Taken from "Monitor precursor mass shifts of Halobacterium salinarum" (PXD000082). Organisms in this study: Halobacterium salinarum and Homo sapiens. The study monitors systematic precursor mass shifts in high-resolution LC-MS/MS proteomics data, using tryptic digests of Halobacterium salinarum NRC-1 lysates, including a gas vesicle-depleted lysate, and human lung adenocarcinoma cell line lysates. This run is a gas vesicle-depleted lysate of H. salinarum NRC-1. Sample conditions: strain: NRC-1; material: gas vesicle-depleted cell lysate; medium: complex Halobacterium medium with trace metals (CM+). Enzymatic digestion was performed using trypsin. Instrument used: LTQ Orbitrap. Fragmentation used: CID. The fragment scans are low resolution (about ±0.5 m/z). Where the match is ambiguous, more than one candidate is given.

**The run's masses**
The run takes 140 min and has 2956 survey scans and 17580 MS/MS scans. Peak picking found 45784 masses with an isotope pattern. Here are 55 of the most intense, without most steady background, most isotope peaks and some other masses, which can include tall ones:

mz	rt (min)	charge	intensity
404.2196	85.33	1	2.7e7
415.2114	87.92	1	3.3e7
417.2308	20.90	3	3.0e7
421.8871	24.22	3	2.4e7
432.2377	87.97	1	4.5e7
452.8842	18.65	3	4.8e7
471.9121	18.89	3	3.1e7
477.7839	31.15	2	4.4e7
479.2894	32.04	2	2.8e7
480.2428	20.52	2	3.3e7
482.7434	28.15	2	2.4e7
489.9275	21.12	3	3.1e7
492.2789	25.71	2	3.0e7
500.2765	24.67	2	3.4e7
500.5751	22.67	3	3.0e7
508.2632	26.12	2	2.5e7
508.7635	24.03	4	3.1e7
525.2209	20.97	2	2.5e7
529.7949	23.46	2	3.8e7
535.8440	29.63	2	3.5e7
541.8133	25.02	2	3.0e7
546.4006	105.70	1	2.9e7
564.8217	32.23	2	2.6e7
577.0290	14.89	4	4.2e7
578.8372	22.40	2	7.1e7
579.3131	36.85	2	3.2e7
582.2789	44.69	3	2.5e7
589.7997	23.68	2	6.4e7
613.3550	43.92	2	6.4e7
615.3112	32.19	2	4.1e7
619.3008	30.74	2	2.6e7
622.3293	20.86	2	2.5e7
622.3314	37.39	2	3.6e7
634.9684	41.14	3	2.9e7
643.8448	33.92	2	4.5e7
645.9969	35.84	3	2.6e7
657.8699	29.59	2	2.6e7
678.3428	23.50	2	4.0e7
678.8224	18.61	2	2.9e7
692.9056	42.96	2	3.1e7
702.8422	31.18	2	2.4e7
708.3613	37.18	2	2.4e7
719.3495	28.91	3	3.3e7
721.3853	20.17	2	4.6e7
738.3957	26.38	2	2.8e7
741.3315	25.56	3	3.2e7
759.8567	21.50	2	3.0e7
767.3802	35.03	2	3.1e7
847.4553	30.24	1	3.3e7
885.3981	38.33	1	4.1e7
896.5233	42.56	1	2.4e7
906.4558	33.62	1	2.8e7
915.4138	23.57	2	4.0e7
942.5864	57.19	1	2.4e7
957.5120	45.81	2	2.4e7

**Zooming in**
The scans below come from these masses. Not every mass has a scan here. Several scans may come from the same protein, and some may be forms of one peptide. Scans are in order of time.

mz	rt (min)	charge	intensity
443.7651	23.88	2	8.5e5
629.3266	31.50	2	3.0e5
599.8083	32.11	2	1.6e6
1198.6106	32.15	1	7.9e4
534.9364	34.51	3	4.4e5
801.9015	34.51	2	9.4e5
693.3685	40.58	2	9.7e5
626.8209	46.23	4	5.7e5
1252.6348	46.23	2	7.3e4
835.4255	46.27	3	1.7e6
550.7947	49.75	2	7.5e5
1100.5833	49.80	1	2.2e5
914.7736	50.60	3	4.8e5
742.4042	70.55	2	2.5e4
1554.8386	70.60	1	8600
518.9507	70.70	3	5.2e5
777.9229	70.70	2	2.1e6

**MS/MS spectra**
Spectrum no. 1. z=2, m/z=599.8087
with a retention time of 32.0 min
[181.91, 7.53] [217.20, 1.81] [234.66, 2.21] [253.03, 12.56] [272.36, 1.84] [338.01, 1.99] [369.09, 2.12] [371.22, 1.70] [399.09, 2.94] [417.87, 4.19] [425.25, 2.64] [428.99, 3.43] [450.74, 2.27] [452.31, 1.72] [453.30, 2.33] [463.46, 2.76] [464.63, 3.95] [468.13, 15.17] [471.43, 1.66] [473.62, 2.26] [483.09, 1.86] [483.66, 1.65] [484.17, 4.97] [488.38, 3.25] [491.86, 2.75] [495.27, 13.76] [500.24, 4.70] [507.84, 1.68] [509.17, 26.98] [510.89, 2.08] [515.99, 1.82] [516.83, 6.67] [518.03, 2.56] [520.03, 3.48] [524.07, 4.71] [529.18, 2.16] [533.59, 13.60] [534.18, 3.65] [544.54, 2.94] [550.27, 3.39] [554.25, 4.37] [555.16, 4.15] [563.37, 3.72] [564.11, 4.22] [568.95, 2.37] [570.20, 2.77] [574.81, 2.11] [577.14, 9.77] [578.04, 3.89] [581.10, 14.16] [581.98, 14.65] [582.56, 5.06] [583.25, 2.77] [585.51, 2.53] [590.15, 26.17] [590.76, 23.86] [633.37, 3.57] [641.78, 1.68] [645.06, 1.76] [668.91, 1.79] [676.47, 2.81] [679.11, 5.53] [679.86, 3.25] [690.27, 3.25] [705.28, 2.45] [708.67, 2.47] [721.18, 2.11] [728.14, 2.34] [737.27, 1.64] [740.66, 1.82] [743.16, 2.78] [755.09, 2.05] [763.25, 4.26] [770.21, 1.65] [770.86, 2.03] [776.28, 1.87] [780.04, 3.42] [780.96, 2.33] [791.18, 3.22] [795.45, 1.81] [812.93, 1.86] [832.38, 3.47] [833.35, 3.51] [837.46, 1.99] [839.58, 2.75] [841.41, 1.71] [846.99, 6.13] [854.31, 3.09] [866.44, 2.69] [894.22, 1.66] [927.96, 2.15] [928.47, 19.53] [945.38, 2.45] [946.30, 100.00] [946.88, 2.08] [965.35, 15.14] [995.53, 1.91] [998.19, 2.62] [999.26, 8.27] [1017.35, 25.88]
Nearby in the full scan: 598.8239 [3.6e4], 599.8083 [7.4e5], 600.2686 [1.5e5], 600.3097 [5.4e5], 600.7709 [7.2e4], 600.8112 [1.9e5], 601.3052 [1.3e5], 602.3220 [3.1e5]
Leading candidate: EDLAHLPAVAY, probability 99%
Annotation: [(181.91, "y1+"), (253.03, "y2+"), (428.99, "b4+"), (509.17, "b10++"), (520.03, "y5+"), (590.76, "precursor-H2O++"), (679.11, "b6+"), (928.47, "b9-H2O+"), (946.30, "b9+"), (999.26, "b10-H2O+"), (1017.35, "b10+")]

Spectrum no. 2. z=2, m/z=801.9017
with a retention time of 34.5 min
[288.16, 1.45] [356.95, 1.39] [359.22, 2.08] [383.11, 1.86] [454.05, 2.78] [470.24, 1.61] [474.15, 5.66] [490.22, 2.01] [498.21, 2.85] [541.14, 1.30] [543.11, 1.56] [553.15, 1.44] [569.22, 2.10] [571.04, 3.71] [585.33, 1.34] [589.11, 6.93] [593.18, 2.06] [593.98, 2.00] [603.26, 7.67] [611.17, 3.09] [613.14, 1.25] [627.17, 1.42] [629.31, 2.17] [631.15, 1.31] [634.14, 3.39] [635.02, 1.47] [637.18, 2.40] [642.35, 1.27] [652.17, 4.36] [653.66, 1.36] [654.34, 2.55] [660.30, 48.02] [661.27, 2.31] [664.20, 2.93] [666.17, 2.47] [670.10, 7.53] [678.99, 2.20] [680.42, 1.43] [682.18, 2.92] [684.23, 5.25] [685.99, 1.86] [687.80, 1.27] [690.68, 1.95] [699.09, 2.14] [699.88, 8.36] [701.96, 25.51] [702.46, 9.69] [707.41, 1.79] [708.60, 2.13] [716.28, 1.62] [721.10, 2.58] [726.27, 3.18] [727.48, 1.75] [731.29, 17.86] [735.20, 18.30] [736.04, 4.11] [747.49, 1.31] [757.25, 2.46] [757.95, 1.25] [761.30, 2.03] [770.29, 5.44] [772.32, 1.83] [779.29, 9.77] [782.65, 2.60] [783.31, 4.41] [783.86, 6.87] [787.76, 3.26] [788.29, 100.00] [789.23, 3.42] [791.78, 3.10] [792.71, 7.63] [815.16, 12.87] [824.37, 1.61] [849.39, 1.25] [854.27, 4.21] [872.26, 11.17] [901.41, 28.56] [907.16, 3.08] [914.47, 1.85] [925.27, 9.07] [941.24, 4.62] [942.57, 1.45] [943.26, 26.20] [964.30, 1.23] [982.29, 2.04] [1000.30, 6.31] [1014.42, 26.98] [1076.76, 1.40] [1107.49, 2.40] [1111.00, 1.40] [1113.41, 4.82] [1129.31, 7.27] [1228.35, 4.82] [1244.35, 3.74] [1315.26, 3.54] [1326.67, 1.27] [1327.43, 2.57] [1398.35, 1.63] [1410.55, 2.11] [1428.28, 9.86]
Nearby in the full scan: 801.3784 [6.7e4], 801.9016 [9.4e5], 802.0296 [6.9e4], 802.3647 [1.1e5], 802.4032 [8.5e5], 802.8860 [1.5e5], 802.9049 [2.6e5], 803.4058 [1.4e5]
Leading candidate: ADSTDVLLGAGEDALR, probability 99%
Annotation: [(359.22, "y3+"), (474.15, "y4+"), (490.22, "b5+"), (571.04, "b6-H2O+"), (589.11, "b6+"), (603.26, "y5+"), (660.30, "y6+"), (661.27, "y6+ iso1"), (684.23, "b7-H2O+"), (699.88, "y14-H2O++"), (701.96, "b7+"), (731.29, "y7+"), (770.29, "y8-H2O+"), (788.29, "y8+"), (789.23, "y8+ iso1"), (815.16, "b8+"), (854.27, "b9-H2O+"), (872.26, "b9+"), (901.41, "y9+"), (925.27, "b10-H2O+"), (943.26, "b10+"), (982.29, "b11-H2O+"), (1000.30, "b11+"), (1014.42, "y10+"), (1113.41, "y11+"), (1129.31, "b12+"), (1244.35, "b13+"), (1410.55, "b15-H2O+"), (1428.28, "b15+")]

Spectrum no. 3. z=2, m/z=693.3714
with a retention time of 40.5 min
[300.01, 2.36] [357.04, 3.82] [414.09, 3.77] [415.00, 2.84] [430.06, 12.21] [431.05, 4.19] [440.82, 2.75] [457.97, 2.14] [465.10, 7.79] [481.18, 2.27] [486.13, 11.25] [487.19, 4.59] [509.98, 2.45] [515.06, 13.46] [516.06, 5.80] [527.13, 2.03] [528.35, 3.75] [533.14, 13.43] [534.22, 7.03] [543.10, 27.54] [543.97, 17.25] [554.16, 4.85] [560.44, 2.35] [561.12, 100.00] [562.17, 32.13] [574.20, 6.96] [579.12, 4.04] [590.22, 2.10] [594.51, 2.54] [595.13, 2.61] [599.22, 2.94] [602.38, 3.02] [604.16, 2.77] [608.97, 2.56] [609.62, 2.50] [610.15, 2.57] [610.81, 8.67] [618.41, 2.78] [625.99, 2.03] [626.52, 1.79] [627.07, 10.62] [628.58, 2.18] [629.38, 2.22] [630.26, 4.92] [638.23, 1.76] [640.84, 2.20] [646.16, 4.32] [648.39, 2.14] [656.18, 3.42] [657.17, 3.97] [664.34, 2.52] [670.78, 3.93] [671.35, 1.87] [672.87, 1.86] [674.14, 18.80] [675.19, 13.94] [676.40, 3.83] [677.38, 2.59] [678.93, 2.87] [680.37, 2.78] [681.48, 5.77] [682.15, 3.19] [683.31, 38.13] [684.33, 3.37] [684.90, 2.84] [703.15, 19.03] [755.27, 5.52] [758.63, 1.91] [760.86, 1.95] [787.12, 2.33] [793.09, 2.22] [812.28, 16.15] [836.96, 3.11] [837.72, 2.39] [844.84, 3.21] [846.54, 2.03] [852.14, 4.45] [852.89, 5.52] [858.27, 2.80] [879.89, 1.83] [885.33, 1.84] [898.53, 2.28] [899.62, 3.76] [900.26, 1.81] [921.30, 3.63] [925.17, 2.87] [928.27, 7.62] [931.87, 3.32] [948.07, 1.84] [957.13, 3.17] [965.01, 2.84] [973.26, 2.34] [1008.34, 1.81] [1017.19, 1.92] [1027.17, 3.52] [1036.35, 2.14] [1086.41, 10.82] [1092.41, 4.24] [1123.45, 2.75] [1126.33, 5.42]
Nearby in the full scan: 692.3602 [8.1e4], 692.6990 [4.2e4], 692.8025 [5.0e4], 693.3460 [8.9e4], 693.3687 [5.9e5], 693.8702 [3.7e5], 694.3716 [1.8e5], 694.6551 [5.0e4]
Leading candidate: unassigned

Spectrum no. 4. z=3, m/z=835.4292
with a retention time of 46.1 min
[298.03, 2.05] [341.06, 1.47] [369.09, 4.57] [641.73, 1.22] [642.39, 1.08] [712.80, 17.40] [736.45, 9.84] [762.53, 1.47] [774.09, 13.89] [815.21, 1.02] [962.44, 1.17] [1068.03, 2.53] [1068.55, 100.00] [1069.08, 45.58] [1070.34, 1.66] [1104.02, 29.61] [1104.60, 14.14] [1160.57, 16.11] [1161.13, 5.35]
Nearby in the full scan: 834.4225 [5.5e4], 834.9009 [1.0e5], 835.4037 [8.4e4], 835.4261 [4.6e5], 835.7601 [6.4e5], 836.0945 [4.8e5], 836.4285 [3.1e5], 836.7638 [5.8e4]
Leading candidate: ALLAPDDDAVAAVHDDIVDAATAVR, probability 90%
Annotation: [(298.03, "b3+"), (369.09, "b4+"), (712.80, "y21+++"), (736.45, "y22+++"), (774.09, "y23+++"), (1068.55, "y21++"), (1104.02, "y22++"), (1160.57, "y23++")]

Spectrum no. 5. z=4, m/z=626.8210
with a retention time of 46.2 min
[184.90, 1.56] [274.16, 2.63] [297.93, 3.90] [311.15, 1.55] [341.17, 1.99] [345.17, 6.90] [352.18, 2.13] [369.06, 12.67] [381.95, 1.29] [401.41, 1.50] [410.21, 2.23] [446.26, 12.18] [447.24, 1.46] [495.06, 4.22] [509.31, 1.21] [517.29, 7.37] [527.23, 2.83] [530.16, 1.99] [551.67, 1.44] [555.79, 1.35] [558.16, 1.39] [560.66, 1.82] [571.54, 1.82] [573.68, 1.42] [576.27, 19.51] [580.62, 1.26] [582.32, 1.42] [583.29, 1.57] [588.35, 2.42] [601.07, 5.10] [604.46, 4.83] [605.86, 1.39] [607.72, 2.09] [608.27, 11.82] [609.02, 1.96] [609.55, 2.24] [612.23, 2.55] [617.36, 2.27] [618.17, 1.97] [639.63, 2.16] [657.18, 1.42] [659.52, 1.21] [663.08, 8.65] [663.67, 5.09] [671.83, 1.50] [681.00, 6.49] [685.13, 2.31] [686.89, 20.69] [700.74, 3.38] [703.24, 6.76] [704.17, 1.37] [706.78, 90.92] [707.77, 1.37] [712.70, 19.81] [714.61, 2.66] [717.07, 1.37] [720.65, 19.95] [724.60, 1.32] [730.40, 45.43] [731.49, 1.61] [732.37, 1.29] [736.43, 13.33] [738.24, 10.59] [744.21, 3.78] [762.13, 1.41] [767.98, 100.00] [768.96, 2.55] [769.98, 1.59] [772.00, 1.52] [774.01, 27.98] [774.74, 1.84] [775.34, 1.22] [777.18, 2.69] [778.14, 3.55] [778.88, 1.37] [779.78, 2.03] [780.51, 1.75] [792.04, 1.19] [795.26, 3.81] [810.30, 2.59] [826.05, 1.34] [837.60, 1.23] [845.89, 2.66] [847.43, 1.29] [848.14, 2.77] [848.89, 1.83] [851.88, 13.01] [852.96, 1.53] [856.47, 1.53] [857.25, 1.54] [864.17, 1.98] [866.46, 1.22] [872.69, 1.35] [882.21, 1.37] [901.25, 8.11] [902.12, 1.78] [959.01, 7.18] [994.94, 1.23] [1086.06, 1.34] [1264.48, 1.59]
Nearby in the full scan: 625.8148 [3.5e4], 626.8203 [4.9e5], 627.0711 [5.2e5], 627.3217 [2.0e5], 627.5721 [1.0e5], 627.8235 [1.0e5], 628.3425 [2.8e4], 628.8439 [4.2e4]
The same neutral mass as scan 4, in a different charge state and at about the same time. Shared peaks include scan 4's b4+, y21+++, y22+++ and y23+++.
Leading candidate: ALLAPDDDAVAAVHDDIVDAATAVR, probability 99%
Annotation: [(274.16, "y2+"), (345.17, "y3+"), (369.06, "b4+"), (446.26, "y4+"), (447.24, "y4+ iso1"), (517.29, "y5+"), (588.35, "y6+"), (703.24, "y7+"), (704.17, "y7+ iso1"), (706.78, "y21-H2O+++"), (712.70, "y21+++"), (730.40, "y22-H2O+++"), (736.43, "y22+++"), (738.24, "b15++"), (767.98, "y23-H2O+++"), (774.01, "y23+++"), (795.26, "b16++"), (851.88, "b17++"), (901.25, "b18++"), (959.01, "b19++")]

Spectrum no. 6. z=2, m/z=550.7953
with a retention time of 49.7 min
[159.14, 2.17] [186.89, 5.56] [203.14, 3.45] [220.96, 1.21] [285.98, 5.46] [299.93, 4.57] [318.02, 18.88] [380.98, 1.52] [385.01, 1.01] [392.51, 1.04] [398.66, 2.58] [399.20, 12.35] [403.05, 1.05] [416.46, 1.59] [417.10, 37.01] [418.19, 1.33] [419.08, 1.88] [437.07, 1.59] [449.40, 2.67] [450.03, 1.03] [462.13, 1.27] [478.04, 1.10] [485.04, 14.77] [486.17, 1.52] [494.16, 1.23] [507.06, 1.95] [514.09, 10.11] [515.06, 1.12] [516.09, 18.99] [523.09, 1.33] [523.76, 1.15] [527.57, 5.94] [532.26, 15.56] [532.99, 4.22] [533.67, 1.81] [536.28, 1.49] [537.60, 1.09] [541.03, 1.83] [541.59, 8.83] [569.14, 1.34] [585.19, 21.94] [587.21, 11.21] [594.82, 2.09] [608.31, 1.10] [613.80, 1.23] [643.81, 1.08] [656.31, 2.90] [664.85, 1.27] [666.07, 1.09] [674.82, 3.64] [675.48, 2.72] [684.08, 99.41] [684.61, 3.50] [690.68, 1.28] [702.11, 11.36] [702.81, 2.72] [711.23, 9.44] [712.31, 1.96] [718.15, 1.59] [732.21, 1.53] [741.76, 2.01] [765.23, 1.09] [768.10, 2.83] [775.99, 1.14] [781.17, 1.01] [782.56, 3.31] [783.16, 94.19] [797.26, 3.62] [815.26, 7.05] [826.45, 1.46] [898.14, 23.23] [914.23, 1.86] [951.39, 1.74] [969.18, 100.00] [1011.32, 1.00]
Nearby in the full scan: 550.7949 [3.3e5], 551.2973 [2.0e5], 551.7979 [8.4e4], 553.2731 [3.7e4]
Leading candidate: DAVLDAVVDAI, probability 99%
Annotation: [(186.89, "b2+"), (203.14, "y2+"), (285.98, "b3+"), (299.93, "y3-H2O+"), (318.02, "y3+"), (399.20, "b4+"), (417.10, "y4+"), (418.19, "y4+ iso1"), (514.09, "b5+"), (515.06, "b5+ iso1"), (516.09, "y5+"), (541.59, "precursor-H2O++"), (585.19, "b6+"), (587.21, "y6+"), (656.31, "a7+"), (684.08, "b7+"), (702.11, "y7+"), (783.16, "b8+"), (797.26, "y8-H2O+"), (815.26, "y8+"), (898.14, "b9+"), (969.18, "b10+")]

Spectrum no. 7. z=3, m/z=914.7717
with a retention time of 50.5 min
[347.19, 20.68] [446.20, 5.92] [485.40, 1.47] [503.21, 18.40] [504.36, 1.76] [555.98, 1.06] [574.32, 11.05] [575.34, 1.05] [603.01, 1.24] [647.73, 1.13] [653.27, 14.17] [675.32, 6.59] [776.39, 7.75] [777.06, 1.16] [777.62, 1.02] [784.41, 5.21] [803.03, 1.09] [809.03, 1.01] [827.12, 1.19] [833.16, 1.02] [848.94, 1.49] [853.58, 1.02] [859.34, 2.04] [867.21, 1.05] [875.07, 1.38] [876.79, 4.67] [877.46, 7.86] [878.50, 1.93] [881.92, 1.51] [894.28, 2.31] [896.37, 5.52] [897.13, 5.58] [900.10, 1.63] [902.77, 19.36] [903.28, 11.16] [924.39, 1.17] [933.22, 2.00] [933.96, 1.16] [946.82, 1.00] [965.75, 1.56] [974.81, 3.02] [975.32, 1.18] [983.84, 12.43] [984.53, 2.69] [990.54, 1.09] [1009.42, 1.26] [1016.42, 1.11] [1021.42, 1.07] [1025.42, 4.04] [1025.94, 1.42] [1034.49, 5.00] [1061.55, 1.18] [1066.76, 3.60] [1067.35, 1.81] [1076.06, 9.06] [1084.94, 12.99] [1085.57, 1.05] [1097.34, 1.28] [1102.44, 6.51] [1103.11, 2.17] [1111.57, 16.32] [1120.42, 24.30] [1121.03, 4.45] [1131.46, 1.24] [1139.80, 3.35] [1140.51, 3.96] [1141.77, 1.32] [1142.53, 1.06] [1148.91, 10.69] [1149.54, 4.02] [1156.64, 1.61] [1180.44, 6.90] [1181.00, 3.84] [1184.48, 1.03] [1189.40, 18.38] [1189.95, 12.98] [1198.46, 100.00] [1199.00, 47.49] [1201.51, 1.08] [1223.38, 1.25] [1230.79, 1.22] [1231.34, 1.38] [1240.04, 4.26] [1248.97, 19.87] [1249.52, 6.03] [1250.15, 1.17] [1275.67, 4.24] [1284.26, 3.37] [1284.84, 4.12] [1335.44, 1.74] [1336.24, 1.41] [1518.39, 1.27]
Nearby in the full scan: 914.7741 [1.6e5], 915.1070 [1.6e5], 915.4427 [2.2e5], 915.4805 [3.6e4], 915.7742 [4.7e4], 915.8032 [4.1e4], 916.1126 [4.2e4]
Leading candidate: SDDAVDVHAVVDAIDDDLTTTAGVTAR, probability 99%
Annotation: [(347.19, "y3+"), (446.20, "y4+"), (503.21, "y5+"), (504.36, "y5+ iso1"), (574.32, "y6+"), (575.34, "y6+ iso1"), (675.32, "y7+"), (776.39, "y8+"), (876.79, "b17++"), (877.46, "y9+"), (878.50, "y9+ iso1"), (983.84, "b19++"), (1025.42, "b20-H2O++"), (1034.49, "b20++"), (1076.06, "b21-H2O++"), (1084.94, "b21++"), (1111.57, "b22-H2O++"), (1120.42, "b22++"), (1148.91, "b23++"), (1189.40, "b24-H2O++"), (1198.46, "b24++"), (1240.04, "b25-H2O++"), (1248.97, "b25++"), (1275.67, "b26-H2O++"), (1284.84, "b26++")]

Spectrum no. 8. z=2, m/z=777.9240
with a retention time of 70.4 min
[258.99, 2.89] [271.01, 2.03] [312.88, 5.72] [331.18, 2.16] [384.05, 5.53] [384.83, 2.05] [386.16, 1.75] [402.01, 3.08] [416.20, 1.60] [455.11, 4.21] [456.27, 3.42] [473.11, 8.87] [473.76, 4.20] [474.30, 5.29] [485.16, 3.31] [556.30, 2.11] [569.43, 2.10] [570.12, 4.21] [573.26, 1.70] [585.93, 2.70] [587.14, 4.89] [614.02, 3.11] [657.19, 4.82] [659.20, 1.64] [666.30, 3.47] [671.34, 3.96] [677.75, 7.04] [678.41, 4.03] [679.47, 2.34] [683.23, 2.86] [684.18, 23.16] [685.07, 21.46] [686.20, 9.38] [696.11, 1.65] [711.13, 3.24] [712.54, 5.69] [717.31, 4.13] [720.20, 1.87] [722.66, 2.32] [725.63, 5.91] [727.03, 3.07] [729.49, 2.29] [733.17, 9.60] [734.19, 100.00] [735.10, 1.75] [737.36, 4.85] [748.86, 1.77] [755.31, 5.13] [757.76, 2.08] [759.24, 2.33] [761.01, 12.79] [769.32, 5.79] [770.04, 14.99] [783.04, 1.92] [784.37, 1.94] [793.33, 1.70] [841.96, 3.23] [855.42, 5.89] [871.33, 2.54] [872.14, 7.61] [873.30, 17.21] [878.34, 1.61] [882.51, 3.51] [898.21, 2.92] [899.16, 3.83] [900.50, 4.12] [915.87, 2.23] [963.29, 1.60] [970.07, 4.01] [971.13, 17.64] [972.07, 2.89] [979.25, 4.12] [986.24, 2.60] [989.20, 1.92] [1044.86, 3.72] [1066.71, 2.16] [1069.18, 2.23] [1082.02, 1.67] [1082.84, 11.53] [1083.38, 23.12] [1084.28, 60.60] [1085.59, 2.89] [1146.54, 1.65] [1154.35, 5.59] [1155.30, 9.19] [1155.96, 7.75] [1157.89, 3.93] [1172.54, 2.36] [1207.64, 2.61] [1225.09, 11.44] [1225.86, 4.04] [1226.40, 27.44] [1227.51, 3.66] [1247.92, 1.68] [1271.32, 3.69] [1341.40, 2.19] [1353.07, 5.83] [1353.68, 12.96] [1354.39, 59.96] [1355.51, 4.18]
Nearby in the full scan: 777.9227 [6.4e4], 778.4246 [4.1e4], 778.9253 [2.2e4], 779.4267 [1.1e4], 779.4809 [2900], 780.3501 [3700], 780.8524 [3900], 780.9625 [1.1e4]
Leading candidate: DAVLDAVVDAIAAQLA, probability 60%
Annotation: [(1082.84, "b11+"), (1225.09, "b13+"), (1353.07, "b14+")]

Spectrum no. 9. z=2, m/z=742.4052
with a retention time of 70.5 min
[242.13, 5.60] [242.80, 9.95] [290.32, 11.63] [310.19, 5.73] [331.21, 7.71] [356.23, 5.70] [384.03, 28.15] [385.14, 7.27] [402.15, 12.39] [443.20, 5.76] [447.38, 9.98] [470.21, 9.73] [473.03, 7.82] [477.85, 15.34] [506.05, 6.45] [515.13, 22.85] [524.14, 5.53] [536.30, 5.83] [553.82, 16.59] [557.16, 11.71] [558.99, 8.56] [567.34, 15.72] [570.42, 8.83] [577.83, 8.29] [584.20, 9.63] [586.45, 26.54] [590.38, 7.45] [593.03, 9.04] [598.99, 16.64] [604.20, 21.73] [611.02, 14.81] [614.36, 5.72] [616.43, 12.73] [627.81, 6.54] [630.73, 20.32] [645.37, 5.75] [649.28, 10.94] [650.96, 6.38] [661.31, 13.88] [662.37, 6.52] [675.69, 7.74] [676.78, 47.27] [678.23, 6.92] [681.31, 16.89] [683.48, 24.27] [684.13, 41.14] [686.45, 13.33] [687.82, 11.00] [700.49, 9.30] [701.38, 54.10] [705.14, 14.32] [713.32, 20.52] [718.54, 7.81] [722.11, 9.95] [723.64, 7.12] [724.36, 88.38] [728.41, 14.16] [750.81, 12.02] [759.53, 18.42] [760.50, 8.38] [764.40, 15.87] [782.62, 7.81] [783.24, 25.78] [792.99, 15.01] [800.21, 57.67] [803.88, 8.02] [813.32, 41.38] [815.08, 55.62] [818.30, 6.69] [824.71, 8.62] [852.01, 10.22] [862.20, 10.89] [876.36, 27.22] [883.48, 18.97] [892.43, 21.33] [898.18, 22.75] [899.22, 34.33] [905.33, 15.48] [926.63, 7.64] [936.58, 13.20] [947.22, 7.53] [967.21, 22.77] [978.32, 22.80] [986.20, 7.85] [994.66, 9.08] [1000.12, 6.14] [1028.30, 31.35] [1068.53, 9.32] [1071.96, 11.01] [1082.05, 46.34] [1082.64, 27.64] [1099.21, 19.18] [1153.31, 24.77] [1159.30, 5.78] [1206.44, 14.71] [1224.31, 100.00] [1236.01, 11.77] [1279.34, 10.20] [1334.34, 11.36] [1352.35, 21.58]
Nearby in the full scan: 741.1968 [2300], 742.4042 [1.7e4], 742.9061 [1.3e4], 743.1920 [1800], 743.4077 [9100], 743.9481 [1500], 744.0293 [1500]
Relative to scan 6, the neutral mass is about 383.22 Da heavier. Recurring here: scan 6's b7+, b8+ and b9+. Shifted by that mass: that scan's b10+ to 1352.35 (b14+ here), y3+ to 701.38 (y7+ here), y4+ to 800.21 (y8+ here), y5+ to 899.22 (y9+ here).
Leading candidate: DAVLDAVVDAIAAQL, probability 99%
Annotation: [(331.21, "y3+"), (384.03, "y4-H2O+"), (402.15, "y4+"), (515.13, "y5+"), (557.16, "a6+"), (684.13, "b7+"), (701.38, "y7+"), (783.24, "b8+"), (800.21, "y8+"), (898.18, "b9+"), (899.22, "y9+"), (1153.31, "b12+"), (1206.44, "b13-H2O+"), (1224.31, "b13+"), (1352.35, "b14+")]

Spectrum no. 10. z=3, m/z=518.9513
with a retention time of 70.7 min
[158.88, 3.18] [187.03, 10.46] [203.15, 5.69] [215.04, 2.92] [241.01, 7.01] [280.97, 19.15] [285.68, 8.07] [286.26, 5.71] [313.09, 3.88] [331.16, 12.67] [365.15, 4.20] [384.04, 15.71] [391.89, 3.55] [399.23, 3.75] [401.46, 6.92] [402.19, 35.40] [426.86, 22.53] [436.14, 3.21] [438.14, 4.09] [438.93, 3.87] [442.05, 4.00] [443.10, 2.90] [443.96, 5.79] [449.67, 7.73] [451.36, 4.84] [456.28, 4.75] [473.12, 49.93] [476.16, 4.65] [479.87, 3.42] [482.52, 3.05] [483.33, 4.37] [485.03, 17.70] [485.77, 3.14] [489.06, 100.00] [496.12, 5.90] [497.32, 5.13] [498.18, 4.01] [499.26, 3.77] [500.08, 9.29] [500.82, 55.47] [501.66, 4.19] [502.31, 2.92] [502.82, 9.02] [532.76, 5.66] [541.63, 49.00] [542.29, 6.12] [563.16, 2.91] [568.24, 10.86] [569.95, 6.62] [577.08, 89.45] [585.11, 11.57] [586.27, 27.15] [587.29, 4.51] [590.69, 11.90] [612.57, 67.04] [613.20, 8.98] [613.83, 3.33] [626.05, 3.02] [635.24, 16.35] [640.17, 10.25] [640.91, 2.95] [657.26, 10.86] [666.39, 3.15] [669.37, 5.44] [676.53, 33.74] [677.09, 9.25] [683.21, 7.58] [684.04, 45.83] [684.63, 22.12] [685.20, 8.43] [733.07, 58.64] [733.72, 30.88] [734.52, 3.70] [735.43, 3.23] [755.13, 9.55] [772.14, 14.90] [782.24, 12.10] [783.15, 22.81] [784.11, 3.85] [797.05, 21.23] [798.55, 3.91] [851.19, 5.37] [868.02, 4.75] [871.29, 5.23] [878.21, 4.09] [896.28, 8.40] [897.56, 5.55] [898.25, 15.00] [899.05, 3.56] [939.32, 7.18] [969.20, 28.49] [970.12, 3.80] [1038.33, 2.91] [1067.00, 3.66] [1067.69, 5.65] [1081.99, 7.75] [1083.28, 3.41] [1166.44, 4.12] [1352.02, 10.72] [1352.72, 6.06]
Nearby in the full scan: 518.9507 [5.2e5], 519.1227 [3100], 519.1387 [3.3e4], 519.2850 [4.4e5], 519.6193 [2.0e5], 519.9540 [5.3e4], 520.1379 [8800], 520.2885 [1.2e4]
Relative to scan 9, the neutral mass is about 71.04 Da heavier. The peaks in common include that scan's b7+, b8+, b9+ and b14+. Moved by the same mass: scan 9's y3+ to 402.19 (y4+ here), y4+ to 473.12 (y5+ here), y5+ to 586.27 (y6+ here), y7+ to 772.14 (y8+ here), y8+ to 871.29 (y9+ here).
Leading candidate: DAVLDAVVDAIAAQLA, probability 99%
Annotation: [(158.88, "a2+"), (187.03, "b2+"), (203.15, "y2+"), (331.16, "y3+"), (384.04, "y4-H2O+"), (399.23, "b4+"), (402.19, "y4+"), (449.67, "b9++"), (473.12, "y5+"), (485.03, "b10++"), (496.12, "b5-H2O+"), (541.63, "b11++"), (568.24, "y6-H2O+ or b12-H2O++"), (577.08, "b12++"), (585.11, "b6+"), (586.27, "y6+"), (587.29, "y6+ iso1"), (612.57, "b13++"), (640.17, "y7-NH3+"), (657.26, "y7+"), (676.53, "b14++"), (684.04, "b7+"), (733.07, "b15++"), (772.14, "y8+"), (783.15, "b8+"), (784.11, "b8+ iso1"), (871.29, "y9+"), (898.25, "b9+"), (969.20, "b10+"), (970.12, "b10+ iso1"), (1352.72, "b14+")]

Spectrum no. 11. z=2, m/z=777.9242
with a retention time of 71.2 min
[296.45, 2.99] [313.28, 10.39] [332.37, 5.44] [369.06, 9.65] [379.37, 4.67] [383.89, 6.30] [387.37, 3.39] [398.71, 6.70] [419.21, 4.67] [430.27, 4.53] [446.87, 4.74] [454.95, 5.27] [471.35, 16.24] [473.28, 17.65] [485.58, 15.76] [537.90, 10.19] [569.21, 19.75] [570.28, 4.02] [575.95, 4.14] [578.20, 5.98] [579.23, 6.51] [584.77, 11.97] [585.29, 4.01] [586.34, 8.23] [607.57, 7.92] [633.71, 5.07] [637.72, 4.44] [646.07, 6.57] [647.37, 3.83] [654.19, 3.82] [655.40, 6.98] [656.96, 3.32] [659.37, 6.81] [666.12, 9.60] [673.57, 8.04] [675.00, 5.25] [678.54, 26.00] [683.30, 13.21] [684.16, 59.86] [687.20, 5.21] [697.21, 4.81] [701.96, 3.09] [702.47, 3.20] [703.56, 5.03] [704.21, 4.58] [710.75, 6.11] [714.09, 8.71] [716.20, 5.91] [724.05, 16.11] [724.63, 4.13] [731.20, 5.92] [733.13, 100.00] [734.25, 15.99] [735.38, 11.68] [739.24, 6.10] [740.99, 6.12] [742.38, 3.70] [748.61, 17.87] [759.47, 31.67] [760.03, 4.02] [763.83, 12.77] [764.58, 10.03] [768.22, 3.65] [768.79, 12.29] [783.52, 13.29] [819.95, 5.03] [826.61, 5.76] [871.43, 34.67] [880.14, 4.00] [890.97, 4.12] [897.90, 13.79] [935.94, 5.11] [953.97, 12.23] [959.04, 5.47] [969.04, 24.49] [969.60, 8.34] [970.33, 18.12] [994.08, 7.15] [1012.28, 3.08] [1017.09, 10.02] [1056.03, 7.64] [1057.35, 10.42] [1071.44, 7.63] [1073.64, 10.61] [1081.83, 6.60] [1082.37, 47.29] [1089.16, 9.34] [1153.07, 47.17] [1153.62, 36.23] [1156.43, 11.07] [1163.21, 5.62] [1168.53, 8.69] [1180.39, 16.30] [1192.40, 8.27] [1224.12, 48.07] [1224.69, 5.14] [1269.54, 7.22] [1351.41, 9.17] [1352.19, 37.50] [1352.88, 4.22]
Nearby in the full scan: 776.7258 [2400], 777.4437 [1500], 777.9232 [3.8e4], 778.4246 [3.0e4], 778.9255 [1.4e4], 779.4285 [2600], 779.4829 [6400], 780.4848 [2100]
The same neutral mass as scan 10, in a different charge state and at about the same time. Shared peaks include that scan's b6+, b7+, b8+, b10+, y5+, y6+ and y9+.
Leading candidate: DAVLDAVVDAIAAQLA, probability 98%
Annotation: [(473.28, "y5+"), (569.21, "y6-NH3+"), (570.28, "y6-NH3+ iso1"), (585.29, "b6+"), (586.34, "y6+"), (666.12, "b7-H2O+"), (684.16, "b7+"), (768.79, "precursor-H2O++"), (783.52, "b8+"), (871.43, "y9+"), (969.60, "b10+"), (970.33, "y10+"), (1082.37, "b11+"), (1153.62, "b12+"), (1156.43, "y12+"), (1224.69, "b13+"), (1269.54, "y13+")]

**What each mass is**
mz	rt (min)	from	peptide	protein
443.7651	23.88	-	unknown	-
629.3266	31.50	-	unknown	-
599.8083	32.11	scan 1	EDLAHLPAVAY	S1 motif domain-containing protein (Q9HPR2)
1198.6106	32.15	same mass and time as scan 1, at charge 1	EDLAHLPAVAY	S1 motif domain-containing protein (Q9HPR2)
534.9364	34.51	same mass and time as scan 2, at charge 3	ADSTDVLLGAGEDALR	S1 motif domain-containing protein (Q9HPR2)
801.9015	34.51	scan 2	ADSTDVLLGAGEDALR	S1 motif domain-containing protein (Q9HPR2)
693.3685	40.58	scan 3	unknown	-
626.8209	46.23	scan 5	ALLAPDDDAVAAVHDDIVDAATAVR	S1 motif domain-containing protein (Q9HPR2)
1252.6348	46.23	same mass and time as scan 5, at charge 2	ALLAPDDDAVAAVHDDIVDAATAVR	S1 motif domain-containing protein (Q9HPR2)
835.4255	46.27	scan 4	ALLAPDDDAVAAVHDDIVDAATAVR	S1 motif domain-containing protein (Q9HPR2)
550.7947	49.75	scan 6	DAVLDAVVDAI	S1 motif domain-containing protein (Q9HPR2)
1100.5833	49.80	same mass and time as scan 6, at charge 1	DAVLDAVVDAI	S1 motif domain-containing protein (Q9HPR2)
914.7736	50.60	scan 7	SDDAVDVHAVVDAIDDDLTTTAGVTAR	S1 motif domain-containing protein (Q9HPR2)
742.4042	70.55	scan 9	DAVLDAVVDAIAAQL	S1 motif domain-containing protein (Q9HPR2)
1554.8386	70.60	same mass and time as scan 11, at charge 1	DAVLDAVVDAIAAQLA	S1 motif domain-containing protein (Q9HPR2)
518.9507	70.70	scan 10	DAVLDAVVDAIAAQLA	S1 motif domain-containing protein (Q9HPR2)
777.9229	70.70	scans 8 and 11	DAVLDAVVDAIAAQLA	S1 motif domain-containing protein (Q9HPR2)

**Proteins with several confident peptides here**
- Scans 1, 2, 4, 5, 6, 7, 9, 10 and 11: 7 peptides of S1 motif domain-containing protein (VNG_1511C, Q9HPR2). These scans cover residues 302-326, 482-492, 610-625, 628-654 and 669-684 of its 684 residues. Scan 8 may belong here too.